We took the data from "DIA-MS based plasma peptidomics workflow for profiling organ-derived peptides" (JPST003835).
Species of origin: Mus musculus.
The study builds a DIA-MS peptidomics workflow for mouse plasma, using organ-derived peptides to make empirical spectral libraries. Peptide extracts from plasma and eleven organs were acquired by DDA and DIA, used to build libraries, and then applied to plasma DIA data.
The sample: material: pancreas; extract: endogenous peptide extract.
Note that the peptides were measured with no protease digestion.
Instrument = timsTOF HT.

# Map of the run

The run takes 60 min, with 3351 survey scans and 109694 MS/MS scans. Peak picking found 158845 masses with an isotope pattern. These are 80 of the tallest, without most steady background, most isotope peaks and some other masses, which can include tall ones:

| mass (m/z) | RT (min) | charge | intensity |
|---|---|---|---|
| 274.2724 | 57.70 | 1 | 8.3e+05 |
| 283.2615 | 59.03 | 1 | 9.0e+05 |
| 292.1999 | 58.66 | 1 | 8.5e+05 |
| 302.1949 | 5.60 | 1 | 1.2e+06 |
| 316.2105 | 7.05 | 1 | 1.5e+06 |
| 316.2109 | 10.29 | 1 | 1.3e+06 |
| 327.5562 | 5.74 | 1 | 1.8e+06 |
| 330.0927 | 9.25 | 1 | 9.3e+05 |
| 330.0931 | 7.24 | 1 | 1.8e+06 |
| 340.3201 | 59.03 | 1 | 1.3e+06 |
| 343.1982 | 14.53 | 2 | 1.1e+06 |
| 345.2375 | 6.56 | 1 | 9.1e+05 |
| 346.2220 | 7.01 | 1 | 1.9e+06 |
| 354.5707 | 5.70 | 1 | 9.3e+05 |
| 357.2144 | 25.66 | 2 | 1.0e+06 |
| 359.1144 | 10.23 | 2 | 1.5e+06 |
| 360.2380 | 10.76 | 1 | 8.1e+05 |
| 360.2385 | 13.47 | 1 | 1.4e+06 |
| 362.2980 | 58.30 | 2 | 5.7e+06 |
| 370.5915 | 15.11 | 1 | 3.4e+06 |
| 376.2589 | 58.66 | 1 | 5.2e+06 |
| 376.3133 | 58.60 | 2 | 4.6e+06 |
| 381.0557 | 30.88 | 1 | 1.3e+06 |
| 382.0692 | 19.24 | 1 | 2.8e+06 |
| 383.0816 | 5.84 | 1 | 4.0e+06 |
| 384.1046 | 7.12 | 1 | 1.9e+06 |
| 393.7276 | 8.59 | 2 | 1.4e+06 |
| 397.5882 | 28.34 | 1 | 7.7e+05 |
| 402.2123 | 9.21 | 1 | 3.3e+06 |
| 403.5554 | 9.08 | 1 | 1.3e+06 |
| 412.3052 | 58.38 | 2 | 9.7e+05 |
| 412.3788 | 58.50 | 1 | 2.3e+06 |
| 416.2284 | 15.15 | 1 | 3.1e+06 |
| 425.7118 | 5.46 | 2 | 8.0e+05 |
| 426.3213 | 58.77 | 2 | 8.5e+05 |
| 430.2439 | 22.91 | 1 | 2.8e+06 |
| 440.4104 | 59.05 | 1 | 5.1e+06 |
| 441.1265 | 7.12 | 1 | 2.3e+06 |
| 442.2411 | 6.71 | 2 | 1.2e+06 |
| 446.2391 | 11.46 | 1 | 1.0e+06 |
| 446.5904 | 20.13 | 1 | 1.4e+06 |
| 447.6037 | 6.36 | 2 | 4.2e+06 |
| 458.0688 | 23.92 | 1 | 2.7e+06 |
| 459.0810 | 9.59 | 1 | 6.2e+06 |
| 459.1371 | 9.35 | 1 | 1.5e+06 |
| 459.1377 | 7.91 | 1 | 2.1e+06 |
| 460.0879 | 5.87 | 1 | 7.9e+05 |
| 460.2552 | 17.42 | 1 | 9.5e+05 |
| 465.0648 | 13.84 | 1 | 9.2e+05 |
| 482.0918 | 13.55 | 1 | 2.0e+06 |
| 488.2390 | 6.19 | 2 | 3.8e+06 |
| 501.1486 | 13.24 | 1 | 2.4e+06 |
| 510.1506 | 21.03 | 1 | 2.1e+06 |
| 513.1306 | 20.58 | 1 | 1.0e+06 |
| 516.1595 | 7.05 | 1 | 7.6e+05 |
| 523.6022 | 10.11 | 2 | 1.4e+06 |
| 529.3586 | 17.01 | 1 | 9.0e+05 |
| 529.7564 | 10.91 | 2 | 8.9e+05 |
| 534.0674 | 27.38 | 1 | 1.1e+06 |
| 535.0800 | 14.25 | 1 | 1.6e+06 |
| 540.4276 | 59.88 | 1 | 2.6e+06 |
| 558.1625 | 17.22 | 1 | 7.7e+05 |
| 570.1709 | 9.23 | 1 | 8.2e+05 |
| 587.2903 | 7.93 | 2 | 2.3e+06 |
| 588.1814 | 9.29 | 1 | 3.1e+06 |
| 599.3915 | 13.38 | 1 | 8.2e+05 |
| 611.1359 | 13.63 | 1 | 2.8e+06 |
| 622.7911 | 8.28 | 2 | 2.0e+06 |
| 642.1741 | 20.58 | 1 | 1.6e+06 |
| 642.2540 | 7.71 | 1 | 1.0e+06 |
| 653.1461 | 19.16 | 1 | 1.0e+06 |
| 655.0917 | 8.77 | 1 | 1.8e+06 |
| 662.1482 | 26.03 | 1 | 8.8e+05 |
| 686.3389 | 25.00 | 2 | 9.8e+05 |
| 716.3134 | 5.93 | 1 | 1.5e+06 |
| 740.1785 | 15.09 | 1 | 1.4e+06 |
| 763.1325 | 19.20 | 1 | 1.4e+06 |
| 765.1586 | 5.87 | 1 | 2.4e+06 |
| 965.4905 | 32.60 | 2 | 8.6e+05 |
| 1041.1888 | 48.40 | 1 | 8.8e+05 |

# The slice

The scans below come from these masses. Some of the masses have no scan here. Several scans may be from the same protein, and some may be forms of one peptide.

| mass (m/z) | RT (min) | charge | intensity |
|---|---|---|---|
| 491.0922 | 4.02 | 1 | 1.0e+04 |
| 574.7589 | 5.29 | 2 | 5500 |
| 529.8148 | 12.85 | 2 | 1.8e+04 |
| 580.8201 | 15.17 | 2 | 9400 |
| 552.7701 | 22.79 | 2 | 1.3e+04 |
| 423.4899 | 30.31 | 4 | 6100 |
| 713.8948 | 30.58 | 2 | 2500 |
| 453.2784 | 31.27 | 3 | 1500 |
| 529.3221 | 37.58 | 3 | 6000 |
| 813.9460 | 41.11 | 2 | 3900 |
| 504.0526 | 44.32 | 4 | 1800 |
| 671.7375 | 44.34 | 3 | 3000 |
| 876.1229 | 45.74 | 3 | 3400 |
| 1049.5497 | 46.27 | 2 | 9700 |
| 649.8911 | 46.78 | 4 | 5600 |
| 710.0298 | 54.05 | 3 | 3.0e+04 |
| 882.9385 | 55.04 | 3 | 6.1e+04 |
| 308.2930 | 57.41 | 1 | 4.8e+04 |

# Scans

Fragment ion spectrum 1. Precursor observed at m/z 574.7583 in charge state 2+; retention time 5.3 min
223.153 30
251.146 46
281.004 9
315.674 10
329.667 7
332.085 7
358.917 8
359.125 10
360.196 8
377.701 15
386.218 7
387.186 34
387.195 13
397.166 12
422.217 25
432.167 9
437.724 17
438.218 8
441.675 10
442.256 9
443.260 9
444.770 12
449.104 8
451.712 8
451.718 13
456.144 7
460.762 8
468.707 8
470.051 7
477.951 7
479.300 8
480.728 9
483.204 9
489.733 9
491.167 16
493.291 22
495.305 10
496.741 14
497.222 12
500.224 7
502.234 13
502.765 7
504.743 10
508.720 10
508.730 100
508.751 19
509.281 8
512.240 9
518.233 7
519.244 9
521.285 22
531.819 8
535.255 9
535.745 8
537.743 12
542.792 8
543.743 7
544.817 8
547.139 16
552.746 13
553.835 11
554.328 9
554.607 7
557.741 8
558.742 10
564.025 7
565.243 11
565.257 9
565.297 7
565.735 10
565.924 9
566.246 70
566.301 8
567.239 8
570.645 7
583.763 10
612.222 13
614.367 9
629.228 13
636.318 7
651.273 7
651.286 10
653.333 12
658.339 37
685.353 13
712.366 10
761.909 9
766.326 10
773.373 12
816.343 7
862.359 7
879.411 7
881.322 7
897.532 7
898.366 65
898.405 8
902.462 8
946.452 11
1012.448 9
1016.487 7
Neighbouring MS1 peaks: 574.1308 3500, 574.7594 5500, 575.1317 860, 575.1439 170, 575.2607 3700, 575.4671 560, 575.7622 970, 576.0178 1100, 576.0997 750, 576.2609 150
Peak assignments: {"a_2+": 223.153, "b_2+": 251.146, "y_3-NH3+": 359.125, "b_7++": 387.186, "b_4+": 422.217, "y_4+": 491.167, "a_5+": 493.291, "y_9-H2O++": 497.222, "b_9-NH3++": 500.224, "b_9++": 508.730, "b_5+": 521.285, "p-NH3++": 566.246, "b_6+": 658.339, "b_7+": 773.373, "y_8-NH3+": 881.322, "y_8+": 898.366}
Candidate sequences:
1. HLGNVHDQDN (confidence 99%)

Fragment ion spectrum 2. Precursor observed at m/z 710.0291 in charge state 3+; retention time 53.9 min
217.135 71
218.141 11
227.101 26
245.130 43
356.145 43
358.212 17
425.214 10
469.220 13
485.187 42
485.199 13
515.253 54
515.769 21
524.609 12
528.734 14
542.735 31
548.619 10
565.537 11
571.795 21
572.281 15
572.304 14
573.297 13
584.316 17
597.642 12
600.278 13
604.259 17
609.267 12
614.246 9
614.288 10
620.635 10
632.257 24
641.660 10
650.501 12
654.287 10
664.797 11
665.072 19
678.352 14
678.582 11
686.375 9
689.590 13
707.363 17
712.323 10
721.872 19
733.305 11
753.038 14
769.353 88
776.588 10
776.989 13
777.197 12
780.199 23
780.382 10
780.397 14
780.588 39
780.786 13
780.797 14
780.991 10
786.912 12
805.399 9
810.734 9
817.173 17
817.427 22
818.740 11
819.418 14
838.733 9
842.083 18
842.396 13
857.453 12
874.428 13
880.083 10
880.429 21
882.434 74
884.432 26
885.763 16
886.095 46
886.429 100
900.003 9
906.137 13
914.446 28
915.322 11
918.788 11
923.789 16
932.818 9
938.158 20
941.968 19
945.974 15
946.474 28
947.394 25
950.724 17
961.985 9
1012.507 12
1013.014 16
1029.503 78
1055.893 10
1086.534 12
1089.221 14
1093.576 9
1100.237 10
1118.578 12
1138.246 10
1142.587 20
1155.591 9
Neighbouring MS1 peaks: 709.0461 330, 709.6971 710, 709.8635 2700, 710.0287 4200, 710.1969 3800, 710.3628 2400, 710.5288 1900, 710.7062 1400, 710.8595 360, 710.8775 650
Peak assignments: {"y_8++": 515.253, "y_9++": 571.795, "y_6-NH3+": 769.353, "b_8+": 857.453, "y_15++": 886.429, "y_8+": 1029.503, "y_9+": 1142.587}
Candidate sequences:
1. ISRNDITGELKDSKNFQY (confidence 60%)

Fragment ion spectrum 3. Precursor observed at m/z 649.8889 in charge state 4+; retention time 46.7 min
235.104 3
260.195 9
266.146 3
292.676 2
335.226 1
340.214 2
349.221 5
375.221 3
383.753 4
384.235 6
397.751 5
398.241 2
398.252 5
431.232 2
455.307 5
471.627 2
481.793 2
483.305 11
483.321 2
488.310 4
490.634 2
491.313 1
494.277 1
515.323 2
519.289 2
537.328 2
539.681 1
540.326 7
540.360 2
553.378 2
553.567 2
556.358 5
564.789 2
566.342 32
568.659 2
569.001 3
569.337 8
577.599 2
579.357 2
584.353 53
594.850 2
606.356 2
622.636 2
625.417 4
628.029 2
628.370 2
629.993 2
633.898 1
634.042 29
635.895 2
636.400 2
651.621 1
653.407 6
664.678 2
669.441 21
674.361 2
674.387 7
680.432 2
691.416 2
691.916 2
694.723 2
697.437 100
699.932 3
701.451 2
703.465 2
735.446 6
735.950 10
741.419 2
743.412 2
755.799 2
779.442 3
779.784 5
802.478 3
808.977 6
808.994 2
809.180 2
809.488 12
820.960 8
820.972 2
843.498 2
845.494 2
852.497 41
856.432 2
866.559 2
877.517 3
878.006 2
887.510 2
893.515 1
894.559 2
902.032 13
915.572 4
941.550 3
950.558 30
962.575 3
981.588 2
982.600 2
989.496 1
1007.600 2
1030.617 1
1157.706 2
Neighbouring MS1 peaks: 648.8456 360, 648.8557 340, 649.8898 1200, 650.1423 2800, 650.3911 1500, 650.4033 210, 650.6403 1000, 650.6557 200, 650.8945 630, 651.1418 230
Peak assignments: {"y_2+": 260.195, "b_5++": 292.676, "b_6-H2O++": 340.214, "b_6++": 349.221, "y_3+": 375.221, "b_3+": 384.235, "b_7++": 397.751, "internal PVSF": 431.232, "a_4+": 455.307, "b_9-H2O++": 481.793, "b_4+": 483.305, "y_4+": 488.310, "y_12+++": 490.634, "a_5+": 556.358, "b_5-H2O+": 566.342, "y_14+++": 568.659, "y_9++": 579.357, "b_5+": 584.353, "y_16+++": 634.042, "y_10++": 635.895, "y_10++ M+1": 636.400, "a_6+": 669.441, "y_5+": 674.387, "y_11-NH3++": 691.416, "y_11-NH3++ M+1": 691.916, "b_6+": 697.437, "y_11++": 699.932, "y_12++": 735.446, "y_12++ M+1": 735.950, "b_20+++": 779.784, "y_6+": 802.478, "y_13++": 808.977, "y_14-H2O++": 843.498, "y_14++": 852.497, "y_15-NH3++": 893.515, "y_15++": 902.032, "y_7+": 915.572, "y_16-H2O++": 941.550, "y_16++": 950.558, "b_9-H2O+": 962.575, "y_9+": 1157.706}
Candidate sequences:
1. NRLVTLPVSFAQLKNLKWLDLK (confidence 99%)

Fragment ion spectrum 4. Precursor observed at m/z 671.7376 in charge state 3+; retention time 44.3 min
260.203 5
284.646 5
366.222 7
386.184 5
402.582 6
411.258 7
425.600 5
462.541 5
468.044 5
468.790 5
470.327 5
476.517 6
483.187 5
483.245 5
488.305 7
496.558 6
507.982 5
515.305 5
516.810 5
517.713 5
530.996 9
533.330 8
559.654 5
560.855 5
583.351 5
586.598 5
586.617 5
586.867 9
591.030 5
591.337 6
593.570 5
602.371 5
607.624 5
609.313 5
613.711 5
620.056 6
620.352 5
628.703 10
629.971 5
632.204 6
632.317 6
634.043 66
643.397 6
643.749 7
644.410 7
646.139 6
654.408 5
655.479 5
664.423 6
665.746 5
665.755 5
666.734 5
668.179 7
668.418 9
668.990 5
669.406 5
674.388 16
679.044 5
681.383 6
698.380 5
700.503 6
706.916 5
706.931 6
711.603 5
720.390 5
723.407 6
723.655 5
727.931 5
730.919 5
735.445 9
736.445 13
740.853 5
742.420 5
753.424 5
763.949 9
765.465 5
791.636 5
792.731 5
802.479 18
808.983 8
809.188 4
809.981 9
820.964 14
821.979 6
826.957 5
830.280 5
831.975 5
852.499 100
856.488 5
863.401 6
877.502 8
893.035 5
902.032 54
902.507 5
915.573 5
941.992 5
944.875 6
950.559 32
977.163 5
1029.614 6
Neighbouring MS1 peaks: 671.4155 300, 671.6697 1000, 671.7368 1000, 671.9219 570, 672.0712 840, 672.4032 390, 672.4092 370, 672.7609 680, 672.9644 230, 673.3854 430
Compared with scan 3, this peptide measures about 583.34 Da lighter. The peaks in common include that scan's y_6+, y_7+, y_12++, y_13++, y_14++, y_15++, y_16++ and y_16+++.
Peak assignments: {"y_4+": 488.305, "y_8++": 515.305, "y_16+++": 634.043, "y_5+": 674.388, "y_12++": 735.445, "y_6+": 802.479, "y_13++": 808.983, "y_14++": 852.499, "b_8+": 856.488, "b_15++": 877.502, "y_15-H2O++": 893.035, "y_15++": 902.032, "y_7+": 915.573, "y_16++": 950.559, "y_8+": 1029.614}
Candidate sequences:
1. LPVSFAQLKNLKWLDLK (confidence 99%)

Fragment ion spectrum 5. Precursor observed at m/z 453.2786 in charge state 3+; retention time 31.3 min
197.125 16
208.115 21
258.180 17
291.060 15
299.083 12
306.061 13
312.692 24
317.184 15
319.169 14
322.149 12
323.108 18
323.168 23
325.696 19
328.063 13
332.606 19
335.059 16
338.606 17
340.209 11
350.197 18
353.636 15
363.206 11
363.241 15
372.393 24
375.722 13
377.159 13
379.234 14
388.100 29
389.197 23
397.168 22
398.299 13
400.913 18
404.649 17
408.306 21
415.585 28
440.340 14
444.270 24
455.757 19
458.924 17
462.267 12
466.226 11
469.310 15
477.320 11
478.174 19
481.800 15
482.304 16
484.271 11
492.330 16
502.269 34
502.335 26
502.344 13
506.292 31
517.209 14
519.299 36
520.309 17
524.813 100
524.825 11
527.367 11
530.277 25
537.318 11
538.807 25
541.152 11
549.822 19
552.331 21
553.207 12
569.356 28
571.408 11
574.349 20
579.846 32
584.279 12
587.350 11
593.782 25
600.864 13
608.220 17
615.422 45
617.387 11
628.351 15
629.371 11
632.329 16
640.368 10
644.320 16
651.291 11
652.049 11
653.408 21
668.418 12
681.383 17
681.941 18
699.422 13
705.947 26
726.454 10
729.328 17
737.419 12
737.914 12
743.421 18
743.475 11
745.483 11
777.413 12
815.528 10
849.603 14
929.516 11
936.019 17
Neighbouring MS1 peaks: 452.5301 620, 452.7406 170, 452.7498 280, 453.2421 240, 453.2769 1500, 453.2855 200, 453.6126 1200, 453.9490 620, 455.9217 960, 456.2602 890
Relative to scan 4, this peptide measures about 655.38 Da lighter. Moved by the same mass, divided by the ion's charge: that scan's b_15++ to 549.822 (b_10++ here), y_14++ to 524.813 (y_9++ here), y_15++ to 574.349 (y_10++ here), y_16+++ to 415.585 (y_11+++ here).
Peak assignments: {"b_4-H2O+": 379.234, "y_11+++": 415.585, "y_4+": 502.335, "y_9++": 524.813, "b_10++": 549.822, "y_10++": 574.349, "y_5+": 615.422, "y_6-NH3+": 726.454, "b_7+": 743.421, "y_6+": 743.475}
Candidate sequences:
1. LPVSFAQLKNLK (confidence 90%)

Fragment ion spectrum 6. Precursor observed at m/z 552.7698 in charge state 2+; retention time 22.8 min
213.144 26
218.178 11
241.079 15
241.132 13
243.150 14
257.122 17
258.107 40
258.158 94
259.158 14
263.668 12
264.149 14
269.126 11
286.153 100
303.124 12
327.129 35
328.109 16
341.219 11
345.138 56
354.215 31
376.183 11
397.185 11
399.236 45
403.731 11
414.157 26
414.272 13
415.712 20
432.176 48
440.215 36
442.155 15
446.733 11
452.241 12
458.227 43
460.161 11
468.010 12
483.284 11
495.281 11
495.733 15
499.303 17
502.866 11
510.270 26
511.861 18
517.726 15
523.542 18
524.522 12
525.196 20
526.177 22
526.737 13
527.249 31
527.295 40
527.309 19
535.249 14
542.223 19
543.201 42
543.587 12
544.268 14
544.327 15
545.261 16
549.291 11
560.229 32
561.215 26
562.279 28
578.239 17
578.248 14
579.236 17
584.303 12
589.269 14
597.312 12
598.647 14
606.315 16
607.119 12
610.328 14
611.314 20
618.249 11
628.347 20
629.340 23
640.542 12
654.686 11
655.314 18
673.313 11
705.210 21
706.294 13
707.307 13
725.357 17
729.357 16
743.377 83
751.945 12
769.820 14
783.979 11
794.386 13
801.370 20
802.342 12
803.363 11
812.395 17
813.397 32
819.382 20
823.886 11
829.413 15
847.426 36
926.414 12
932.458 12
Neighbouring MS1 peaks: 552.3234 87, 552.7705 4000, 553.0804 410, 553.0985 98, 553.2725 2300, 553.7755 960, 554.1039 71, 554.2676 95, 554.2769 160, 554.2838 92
Peak assignments: {"y_2-H2O+": 257.122, "y_2-NH3+": 258.107, "a_2+": 258.158, "b_2+": 286.153, "internal VLQ": 341.219, "y_3-NH3+": 345.138, "b_3+": 399.236, "y_4-NH3+": 460.161, "a_4+": 499.303, "b_4-NH3+": 510.270, "b_4+": 527.295, "y_5-H2O+": 560.229, "y_5-NH3+": 561.215, "y_5+": 578.239, "b_5-H2O+": 610.328, "b_5-NH3+": 611.314, "b_5+": 628.347, "y_6+": 706.294, "b_6-H2O+": 725.357, "b_6+": 743.377, "y_7-H2O+": 801.370, "b_7-H2O+": 812.395, "y_7+": 819.382}
Candidate sequences:
1. WVLQTDSQQ (confidence 99%)

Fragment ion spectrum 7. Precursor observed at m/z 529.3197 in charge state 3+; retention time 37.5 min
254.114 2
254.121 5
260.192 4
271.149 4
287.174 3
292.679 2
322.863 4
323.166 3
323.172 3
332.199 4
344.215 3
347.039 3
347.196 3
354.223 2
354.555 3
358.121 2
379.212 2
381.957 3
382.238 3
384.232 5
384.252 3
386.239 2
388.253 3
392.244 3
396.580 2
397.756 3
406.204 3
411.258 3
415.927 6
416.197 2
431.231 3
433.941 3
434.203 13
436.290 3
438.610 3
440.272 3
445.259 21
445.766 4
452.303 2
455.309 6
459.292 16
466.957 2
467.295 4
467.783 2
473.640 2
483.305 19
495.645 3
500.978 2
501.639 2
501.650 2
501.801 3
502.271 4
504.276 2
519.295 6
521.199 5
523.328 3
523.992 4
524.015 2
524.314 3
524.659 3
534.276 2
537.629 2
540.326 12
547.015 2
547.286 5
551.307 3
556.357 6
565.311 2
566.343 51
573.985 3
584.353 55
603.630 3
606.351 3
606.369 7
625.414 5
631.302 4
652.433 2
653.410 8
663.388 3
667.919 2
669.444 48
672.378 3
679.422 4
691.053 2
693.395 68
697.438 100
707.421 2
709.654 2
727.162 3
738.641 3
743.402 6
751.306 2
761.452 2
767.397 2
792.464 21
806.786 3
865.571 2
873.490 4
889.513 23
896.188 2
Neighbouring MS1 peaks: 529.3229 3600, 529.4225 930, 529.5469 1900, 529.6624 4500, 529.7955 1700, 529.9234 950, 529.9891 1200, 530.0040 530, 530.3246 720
Against scan 3, the neutral mass is about 1010.59 Da lighter. Recurring here: scan 3's b_3+, b_4+, b_5+, b_5++, b_6+ and y_2+. Shifted by that mass, divided by the ion's charge: scan 3's y_14++ to 347.196 (y_6++ here), y_16++ to 445.259 (y_8++ here).
Peak assignments: {"b_2-NH3+": 254.121, "y_2+": 260.192, "b_2+": 271.149, "b_5++": 292.679, "y_6++": 347.196, "b_3+": 384.232, "y_3+": 388.253, "internal VTLP": 411.258, "internal PVSF": 431.231, "internal SFAQ": 434.203, "y_8++": 445.259, "a_4+": 455.309, "y_4+": 459.292, "b_4+": 483.305, "y_9++": 501.801, "a_5+": 556.357, "b_5-H2O+": 566.343, "b_5+": 584.353, "y_5+": 606.369, "a_6+": 669.444, "b_6-H2O+": 679.422, "y_6+": 693.395, "b_6+": 697.438, "y_7+": 792.464, "y_8+": 889.513}
Candidate sequences:
1. NRLVTLPVSFAQLK (confidence 99%)

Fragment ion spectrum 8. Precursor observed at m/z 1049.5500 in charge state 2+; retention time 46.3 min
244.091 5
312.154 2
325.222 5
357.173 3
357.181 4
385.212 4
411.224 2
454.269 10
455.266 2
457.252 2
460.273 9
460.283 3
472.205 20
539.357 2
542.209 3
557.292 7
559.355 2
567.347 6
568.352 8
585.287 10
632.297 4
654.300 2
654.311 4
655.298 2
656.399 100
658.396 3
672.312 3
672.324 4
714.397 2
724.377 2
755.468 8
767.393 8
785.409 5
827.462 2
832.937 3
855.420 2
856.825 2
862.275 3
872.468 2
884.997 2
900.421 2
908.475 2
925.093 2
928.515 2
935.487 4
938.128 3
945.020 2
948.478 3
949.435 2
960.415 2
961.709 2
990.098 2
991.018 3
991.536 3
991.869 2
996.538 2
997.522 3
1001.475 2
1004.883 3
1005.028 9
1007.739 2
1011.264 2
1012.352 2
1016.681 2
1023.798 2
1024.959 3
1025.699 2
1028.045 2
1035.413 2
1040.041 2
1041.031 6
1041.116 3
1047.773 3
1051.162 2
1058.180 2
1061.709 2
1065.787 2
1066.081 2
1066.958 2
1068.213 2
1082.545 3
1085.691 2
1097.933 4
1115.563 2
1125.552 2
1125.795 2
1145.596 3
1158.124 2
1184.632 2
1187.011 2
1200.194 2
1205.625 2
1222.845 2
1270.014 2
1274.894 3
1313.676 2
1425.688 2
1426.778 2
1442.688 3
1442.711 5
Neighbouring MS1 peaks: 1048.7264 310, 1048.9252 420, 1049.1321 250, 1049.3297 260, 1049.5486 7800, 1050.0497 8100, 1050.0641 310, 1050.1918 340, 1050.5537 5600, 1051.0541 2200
Peak assignments: {"b_2+": 244.091, "internal PVK": 325.222, "b_3+": 357.181, "internal PVKE": 454.269, "y_4+": 460.273, "b_4+": 472.205, "a_5+": 557.292, "y_5+": 559.355, "internal PVKEL": 567.347, "b_5+": 585.287, "b_6-H2O+": 654.311, "b_6-NH3+": 655.298, "y_6+": 656.399, "b_6+": 672.324, "y_7+": 755.468, "b_7-H2O+": 767.393, "b_7+": 785.409, "b_8-NH3+": 855.420, "b_17++": 948.478, "b_18++": 1005.028, "p-NH3++": 1041.031, "b_10-H2O+": 1082.545, "y_12+": 1313.676, "b_13-NH3+": 1425.688, "y_13+": 1426.778, "b_13+": 1442.711}
Candidate sequences:
1. NELDLSLSDLNEVPVKELA (confidence 99%)

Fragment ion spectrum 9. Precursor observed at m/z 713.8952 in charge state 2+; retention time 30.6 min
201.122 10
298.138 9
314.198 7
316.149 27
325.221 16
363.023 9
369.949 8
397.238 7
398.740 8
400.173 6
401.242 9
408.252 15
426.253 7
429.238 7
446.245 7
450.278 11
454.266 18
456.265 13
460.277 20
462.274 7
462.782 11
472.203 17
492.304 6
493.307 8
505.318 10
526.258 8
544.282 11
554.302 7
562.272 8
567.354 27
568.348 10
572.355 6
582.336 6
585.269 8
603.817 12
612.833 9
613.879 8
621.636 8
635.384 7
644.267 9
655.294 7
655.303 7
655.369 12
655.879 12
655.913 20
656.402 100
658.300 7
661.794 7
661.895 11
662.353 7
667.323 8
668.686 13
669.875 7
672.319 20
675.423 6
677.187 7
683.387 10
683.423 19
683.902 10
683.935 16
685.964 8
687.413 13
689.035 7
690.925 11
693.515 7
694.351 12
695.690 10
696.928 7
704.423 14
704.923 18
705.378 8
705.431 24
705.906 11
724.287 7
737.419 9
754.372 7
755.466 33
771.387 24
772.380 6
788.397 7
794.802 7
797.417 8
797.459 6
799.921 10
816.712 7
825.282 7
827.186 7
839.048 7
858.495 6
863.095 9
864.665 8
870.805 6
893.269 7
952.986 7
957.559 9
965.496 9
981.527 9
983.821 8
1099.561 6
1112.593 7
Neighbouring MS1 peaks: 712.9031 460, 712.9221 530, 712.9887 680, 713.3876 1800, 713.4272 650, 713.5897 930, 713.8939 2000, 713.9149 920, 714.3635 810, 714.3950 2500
Relative to scan 8, the neutral mass is about 671.31 Da lighter. Shared peaks include that scan's y_4+, y_6+ and y_7+. Moved by the same mass, divided by the ion's charge: that scan's b_13+ to 771.387 (b_7+ here), b_17++ to 612.833 (b_11++ here).
Peak assignments: {"b_2+": 201.122, "b_3-H2O+": 298.138, "b_3+": 316.149, "internal PVK": 325.221, "a_4+": 401.242, "b_4+": 429.238, "internal PVKE": 454.266, "y_4+": 460.277, "internal DLNE": 472.203, "b_5-NH3+": 526.258, "internal PVKEL": 567.354, "b_11-H2O++": 603.817, "b_11++": 612.833, "b_6-NH3+": 655.294, "y_6+": 656.402, "b_6+": 672.319, "p-NH3++": 705.378, "b_7-NH3+": 754.372, "y_7+": 755.466, "b_7+": 771.387, "y_9-NH3+": 981.527}
Candidate sequences:
1. LSDLNEVPVKELA (confidence 99%)

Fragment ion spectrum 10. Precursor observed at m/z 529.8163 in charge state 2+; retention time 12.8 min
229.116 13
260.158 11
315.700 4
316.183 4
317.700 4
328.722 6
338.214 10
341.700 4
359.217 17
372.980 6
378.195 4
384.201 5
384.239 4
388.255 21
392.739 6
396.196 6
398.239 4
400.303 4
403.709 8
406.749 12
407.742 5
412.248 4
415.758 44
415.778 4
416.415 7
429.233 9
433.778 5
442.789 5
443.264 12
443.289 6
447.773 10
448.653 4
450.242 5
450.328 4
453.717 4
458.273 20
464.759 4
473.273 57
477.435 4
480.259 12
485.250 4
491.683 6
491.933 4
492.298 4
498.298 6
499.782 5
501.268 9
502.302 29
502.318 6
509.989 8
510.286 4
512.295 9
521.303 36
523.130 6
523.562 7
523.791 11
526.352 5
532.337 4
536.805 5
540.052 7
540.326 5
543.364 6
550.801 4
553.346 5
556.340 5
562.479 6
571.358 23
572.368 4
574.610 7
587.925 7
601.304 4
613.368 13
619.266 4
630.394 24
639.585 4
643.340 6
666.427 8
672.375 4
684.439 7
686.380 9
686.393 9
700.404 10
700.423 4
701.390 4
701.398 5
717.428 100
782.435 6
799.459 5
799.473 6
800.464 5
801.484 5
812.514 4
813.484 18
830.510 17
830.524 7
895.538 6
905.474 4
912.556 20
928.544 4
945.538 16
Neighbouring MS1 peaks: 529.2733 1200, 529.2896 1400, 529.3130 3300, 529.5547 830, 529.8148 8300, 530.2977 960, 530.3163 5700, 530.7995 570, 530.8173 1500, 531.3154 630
Peak assignments: {"b_2+": 229.116, "y_2+": 260.158, "y_5++": 315.700, "y_6++": 359.217, "y_3+": 388.255, "y_7-H2O++": 406.749, "y_7++": 415.758, "b_4+": 429.233, "internal LSKN": 443.264, "b_8-H2O++": 447.773, "internal SKNK": 458.273, "y_8-NH3++": 464.759, "y_8++": 473.273, "y_4+": 502.302, "p-NH3++": 521.303, "y_5-NH3+": 613.368, "y_5+": 630.394, "y_6-NH3+": 700.404, "y_6+": 717.428, "b_7-NH3+": 782.435, "b_7+": 799.473, "y_7-NH3+": 813.484, "y_7+": 830.510, "b_8-NH3+": 895.538, "b_8+": 912.556, "y_8+": 945.538}
Candidate sequences:
1. LDLSKNKLQ (confidence 99%)

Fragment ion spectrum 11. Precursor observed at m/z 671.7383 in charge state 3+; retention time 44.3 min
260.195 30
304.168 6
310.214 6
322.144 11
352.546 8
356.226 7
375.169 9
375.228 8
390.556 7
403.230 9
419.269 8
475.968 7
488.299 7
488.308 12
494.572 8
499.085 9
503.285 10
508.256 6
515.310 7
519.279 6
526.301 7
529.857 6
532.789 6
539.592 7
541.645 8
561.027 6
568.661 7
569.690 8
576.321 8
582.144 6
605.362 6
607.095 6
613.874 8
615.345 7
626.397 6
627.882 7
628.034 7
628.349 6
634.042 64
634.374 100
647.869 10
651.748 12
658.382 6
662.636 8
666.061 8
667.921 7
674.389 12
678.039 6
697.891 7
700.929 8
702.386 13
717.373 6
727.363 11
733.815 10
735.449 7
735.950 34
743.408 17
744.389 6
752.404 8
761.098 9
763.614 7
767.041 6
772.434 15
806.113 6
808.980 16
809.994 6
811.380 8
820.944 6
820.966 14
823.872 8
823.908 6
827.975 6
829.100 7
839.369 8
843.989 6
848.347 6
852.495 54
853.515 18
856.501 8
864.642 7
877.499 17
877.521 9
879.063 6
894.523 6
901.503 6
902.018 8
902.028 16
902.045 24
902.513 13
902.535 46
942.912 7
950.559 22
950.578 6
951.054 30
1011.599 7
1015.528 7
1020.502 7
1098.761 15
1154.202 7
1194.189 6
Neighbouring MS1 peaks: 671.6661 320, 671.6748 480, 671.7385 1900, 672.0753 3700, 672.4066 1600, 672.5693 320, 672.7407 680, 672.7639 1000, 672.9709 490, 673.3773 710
The same precursor as scan 4 and at about the same time. Recurring here: that scan's y_5+, y_8++, y_12++, y_13++, y_14++, y_15++, y_16++ and y_16+++.
Peak assignments: {"y_2+": 260.195, "b_3+": 310.214, "y_3+": 375.228, "y_4+": 488.308, "y_8++": 515.310, "b_5-H2O+": 526.301, "b_6+": 615.345, "y_16+++": 634.042, "y_16+++ M+1": 634.374, "p-NH3+++": 666.061, "y_5+": 674.389, "y_12++": 735.449, "b_7+": 743.408, "y_13++": 808.980, "y_14-NH3++": 843.989, "y_14++": 852.495, "b_8+": 856.501, "b_15++": 877.499, "y_15++": 902.028, "y_16++": 950.559, "y_16++ M+1": 951.054, "y_8-H2O+": 1011.599}
Candidate sequences:
1. LPVSFAQLKNLKWLDLK (confidence 99%)

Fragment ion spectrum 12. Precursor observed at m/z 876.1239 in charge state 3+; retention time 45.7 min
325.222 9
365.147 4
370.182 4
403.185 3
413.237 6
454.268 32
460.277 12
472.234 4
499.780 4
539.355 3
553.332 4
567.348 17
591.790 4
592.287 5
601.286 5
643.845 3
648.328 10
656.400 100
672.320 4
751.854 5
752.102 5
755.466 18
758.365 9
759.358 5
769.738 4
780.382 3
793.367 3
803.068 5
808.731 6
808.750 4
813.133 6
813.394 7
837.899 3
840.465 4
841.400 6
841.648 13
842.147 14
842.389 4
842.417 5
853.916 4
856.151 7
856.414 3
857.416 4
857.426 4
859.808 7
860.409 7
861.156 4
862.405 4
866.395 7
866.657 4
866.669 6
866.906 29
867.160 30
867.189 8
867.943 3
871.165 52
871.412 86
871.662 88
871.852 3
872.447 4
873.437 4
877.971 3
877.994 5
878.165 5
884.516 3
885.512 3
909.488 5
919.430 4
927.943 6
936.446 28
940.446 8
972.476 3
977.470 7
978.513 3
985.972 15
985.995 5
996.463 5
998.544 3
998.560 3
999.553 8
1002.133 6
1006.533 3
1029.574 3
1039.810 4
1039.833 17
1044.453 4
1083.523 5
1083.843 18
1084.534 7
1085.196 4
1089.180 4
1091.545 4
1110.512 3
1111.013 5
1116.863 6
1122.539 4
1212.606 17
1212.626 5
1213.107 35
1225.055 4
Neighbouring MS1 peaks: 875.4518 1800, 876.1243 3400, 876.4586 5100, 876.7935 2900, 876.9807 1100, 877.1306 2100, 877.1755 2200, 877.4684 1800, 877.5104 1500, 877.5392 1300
Relative to scan 8, this peptide measures about 528.26 Da heavier. The peaks in common include that scan's y_4+, y_6+ and y_7+. Moved by the same mass, divided by the ion's charge: that scan's b_17++ to 1212.606 (b_22++ here).
Peak assignments: {"internal PVK": 325.222, "internal SLSD": 403.185, "internal PVKE": 454.268, "y_4+": 460.277, "b_4+": 472.234, "y_9++": 499.780, "internal PVKEL": 567.348, "b_11-H2O++": 591.790, "b_11-NH3++": 592.287, "b_12-H2O++": 648.328, "y_6+": 656.400, "y_7+": 755.466, "b_14++": 758.365, "y_8+": 884.516, "y_8+ M+1": 885.512, "b_17-NH3++": 927.943, "b_17++": 936.446, "b_18-NH3++": 977.470, "b_18++": 985.972, "y_9+": 998.544, "b_22++": 1212.606, "b_22++ M+1": 1213.107}
Candidate sequences:
1. DKLDGNELDLSLSDLNEVPVKELA (confidence 90%)

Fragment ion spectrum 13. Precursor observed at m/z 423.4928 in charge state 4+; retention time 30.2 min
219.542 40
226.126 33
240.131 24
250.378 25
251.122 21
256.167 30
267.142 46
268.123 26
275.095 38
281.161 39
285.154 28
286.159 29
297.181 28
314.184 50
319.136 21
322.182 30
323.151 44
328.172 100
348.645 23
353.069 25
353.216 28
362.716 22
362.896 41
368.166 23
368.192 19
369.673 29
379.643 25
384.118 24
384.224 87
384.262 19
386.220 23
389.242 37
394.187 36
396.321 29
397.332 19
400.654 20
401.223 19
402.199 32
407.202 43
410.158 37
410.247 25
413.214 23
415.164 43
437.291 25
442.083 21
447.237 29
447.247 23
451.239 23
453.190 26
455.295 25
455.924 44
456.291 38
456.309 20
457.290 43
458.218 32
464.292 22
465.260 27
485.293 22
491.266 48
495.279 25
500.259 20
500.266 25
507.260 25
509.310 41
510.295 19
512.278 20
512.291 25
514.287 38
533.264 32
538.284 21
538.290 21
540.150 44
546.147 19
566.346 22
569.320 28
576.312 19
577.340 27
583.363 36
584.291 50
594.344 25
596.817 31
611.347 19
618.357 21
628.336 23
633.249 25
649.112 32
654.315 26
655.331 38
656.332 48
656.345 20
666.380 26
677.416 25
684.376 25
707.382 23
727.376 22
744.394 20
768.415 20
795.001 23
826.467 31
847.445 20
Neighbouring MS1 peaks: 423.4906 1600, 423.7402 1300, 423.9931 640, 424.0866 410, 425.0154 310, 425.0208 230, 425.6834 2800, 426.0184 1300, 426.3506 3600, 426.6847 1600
Peak assignments: none
Candidate sequences: unassigned

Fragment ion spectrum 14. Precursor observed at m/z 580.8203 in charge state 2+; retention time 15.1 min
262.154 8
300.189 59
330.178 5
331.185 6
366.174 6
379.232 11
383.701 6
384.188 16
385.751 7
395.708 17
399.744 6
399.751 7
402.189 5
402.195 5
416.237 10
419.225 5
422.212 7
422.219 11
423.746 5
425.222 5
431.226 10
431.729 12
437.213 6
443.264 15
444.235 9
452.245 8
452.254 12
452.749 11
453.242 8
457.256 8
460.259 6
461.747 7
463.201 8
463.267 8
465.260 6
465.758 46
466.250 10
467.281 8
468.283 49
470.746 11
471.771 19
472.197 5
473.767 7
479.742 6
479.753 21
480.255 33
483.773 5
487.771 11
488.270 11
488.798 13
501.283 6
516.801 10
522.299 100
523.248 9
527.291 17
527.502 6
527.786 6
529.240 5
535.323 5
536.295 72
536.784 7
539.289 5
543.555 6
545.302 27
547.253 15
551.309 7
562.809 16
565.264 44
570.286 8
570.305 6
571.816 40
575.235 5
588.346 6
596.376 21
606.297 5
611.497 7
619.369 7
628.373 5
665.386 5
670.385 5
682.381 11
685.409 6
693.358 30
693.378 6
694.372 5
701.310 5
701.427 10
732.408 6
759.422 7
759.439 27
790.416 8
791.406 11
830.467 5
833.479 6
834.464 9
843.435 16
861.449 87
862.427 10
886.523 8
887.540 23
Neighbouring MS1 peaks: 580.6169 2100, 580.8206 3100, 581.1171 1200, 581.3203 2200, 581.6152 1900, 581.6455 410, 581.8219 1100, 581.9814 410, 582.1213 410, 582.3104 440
Peak assignments: {"y_3+": 300.189, "internal PAPL": 379.232, "b_4-H2O+": 384.188, "b_7++": 395.708, "b_4+": 402.195, "b_8-H2O++": 422.219, "b_8++": 431.226, "internal YKPA": 460.259, "y_5+": 468.283, "b_9-H2O++": 470.746, "b_9++": 479.753, "b_10-H2O++": 527.291, "b_10-NH3++": 527.786, "b_10++": 536.295, "b_5-H2O+": 547.253, "b_5+": 565.264, "p-H2O++": 571.816, "y_6+": 596.376, "b_6+": 693.358, "y_7+": 759.439, "b_7+": 790.416, "b_8-H2O+": 843.435, "b_8+": 861.449, "y_8+": 887.540}
Candidate sequences:
1. (+42.01)-SGSKYKPAPLA (confidence 99%)

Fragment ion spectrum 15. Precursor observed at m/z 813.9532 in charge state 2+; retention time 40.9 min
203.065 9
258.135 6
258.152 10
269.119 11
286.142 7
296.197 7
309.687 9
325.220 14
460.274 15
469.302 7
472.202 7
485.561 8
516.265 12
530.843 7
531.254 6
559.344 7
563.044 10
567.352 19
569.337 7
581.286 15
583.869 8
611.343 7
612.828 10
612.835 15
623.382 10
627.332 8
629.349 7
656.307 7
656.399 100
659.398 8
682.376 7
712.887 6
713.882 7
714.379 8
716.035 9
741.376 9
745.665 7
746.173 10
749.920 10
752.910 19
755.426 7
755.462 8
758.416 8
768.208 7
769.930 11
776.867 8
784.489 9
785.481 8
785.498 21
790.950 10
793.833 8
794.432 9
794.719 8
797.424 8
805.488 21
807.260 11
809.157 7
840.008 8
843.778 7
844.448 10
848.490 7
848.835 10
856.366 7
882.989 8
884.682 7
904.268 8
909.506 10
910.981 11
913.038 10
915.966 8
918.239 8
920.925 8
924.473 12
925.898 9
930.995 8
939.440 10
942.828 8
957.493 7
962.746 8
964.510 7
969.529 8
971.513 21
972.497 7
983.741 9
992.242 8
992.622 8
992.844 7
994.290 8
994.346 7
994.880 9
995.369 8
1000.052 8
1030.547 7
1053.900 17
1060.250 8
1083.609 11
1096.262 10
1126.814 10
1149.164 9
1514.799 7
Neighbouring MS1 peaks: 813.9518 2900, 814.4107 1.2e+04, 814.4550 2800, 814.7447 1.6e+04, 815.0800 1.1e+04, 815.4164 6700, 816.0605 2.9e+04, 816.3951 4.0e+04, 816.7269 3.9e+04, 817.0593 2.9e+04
Compared with scan 9, the neutral mass is about 200.12 Da heavier. Recurring here: scan 9's y_4+, y_6+ and y_7+. Moved by the same mass, divided by the ion's charge: scan 9's b_3+ to 516.265 (b_5+ here), b_4+ to 629.349 (b_6+ here), b_7+ to 971.513 (b_9+ here), b_11++ to 712.887 (b_13++ here).
Peak assignments: {"b_3-H2O+": 296.197, "y_4+": 460.274, "b_5+": 516.265, "y_5+": 559.344, "b_6-H2O+": 611.343, "b_6+": 629.349, "y_6+": 656.399, "b_13++": 712.887, "y_13++": 713.882, "y_13++ M+1": 714.379, "y_7+": 755.462, "b_9+": 971.513}
Candidate sequences:
1. LSLSDLNEVPVKELA (confidence 99%)

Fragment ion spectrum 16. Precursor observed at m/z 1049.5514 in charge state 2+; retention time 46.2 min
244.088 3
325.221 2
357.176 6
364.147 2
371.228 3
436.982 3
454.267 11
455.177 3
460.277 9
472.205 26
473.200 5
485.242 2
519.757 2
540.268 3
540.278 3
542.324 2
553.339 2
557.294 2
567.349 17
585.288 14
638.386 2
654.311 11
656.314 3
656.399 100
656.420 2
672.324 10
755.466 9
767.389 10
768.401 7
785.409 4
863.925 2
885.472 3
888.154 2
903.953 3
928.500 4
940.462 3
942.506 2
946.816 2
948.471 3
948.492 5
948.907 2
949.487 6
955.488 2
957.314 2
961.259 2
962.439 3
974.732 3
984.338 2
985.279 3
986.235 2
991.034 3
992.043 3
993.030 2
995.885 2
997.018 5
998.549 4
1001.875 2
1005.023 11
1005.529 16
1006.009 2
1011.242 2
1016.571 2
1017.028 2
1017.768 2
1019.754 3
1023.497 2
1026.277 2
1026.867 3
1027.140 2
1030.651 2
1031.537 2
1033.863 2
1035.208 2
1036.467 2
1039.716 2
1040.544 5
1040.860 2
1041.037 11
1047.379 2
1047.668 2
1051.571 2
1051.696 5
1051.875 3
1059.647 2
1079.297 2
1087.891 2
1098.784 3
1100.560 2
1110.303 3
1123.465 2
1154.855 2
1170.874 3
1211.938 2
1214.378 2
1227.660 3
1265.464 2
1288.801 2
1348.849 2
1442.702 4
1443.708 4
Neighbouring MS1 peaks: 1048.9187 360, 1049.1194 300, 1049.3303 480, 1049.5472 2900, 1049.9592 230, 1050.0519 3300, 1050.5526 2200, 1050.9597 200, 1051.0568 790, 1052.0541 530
The same precursor as scan 8 and at about the same time. Shared peaks include that scan's b_6+, b_7+, b_13+, b_17++, b_18++, y_4+, y_6+ and y_7+.
Peak assignments: {"internal PVK": 325.221, "b_3+": 357.176, "internal KEL": 371.228, "internal PVKE": 454.267, "b_4-NH3+": 455.177, "y_4+": 460.277, "b_4+": 472.205, "y_5-NH3+": 542.324, "a_5+": 557.294, "internal PVKEL": 567.349, "b_5+": 585.288, "y_6-H2O+": 638.386, "b_6-H2O+": 654.311, "y_6+": 656.399, "b_6+": 672.324, "y_7+": 755.466, "b_7-H2O+": 767.389, "b_7+": 785.409, "b_17++": 948.492, "y_9+": 998.549, "b_18++": 1005.023, "b_18++ M+1": 1005.529, "p-H2O++": 1040.544, "p-NH3++": 1041.037, "b_10+": 1100.560, "b_13+": 1442.702, "b_13+ M+1": 1443.708}
Candidate sequences:
1. NELDLSLSDLNEVPVKELA (confidence 99%)

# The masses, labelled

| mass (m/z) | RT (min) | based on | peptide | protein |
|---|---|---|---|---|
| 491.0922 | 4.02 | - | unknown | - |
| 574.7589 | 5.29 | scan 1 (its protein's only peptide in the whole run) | HLGNVHDQDN | Pcnp (rests on one peptide) |
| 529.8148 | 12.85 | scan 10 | LDLSKNKLQ | Lrrc59 |
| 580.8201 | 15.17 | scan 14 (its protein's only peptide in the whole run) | (+42.01)-SGSKYKPAPLA | Ndufb4 (rests on one peptide) |
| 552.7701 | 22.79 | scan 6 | WVLQTDSQQ | Lrrc59 |
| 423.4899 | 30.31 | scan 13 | unknown | - |
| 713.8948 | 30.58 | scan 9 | LSDLNEVPVKELA | Lrrc59 |
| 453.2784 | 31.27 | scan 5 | LPVSFAQLKNLK | Lrrc59 |
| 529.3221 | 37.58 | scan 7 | NRLVTLPVSFAQLK | Lrrc59 |
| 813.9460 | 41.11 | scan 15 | LSLSDLNEVPVKELA | Lrrc59 |
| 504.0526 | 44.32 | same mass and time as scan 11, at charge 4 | LPVSFAQLKNLKWLDLK | Lrrc59 |
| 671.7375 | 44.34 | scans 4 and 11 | LPVSFAQLKNLKWLDLK | Lrrc59 |
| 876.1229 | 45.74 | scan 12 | DKLDGNELDLSLSDLNEVPVKELA | Lrrc59 |
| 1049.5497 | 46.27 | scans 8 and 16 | NELDLSLSDLNEVPVKELA | Lrrc59 |
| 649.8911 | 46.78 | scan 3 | NRLVTLPVSFAQLKNLKWLDLK | Lrrc59 |
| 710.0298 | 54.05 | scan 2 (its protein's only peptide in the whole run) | ISRNDITGELKDSKNFQY (uncertain) | Nqo1, if the peptide is right (rests on one peptide) |
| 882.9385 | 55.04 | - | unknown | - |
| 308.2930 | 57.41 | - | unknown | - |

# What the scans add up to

- Scans 3, 4, 5, 6, 7, 8, 9, 10, 11, 12, 15 and 16: 10 peptides of Leucine-rich repeat-containing protein 59 (Lrrc59, Q922Q8). These scans cover residues 13-36, 67-75, 95-116 and 299-307 of its 307 residues.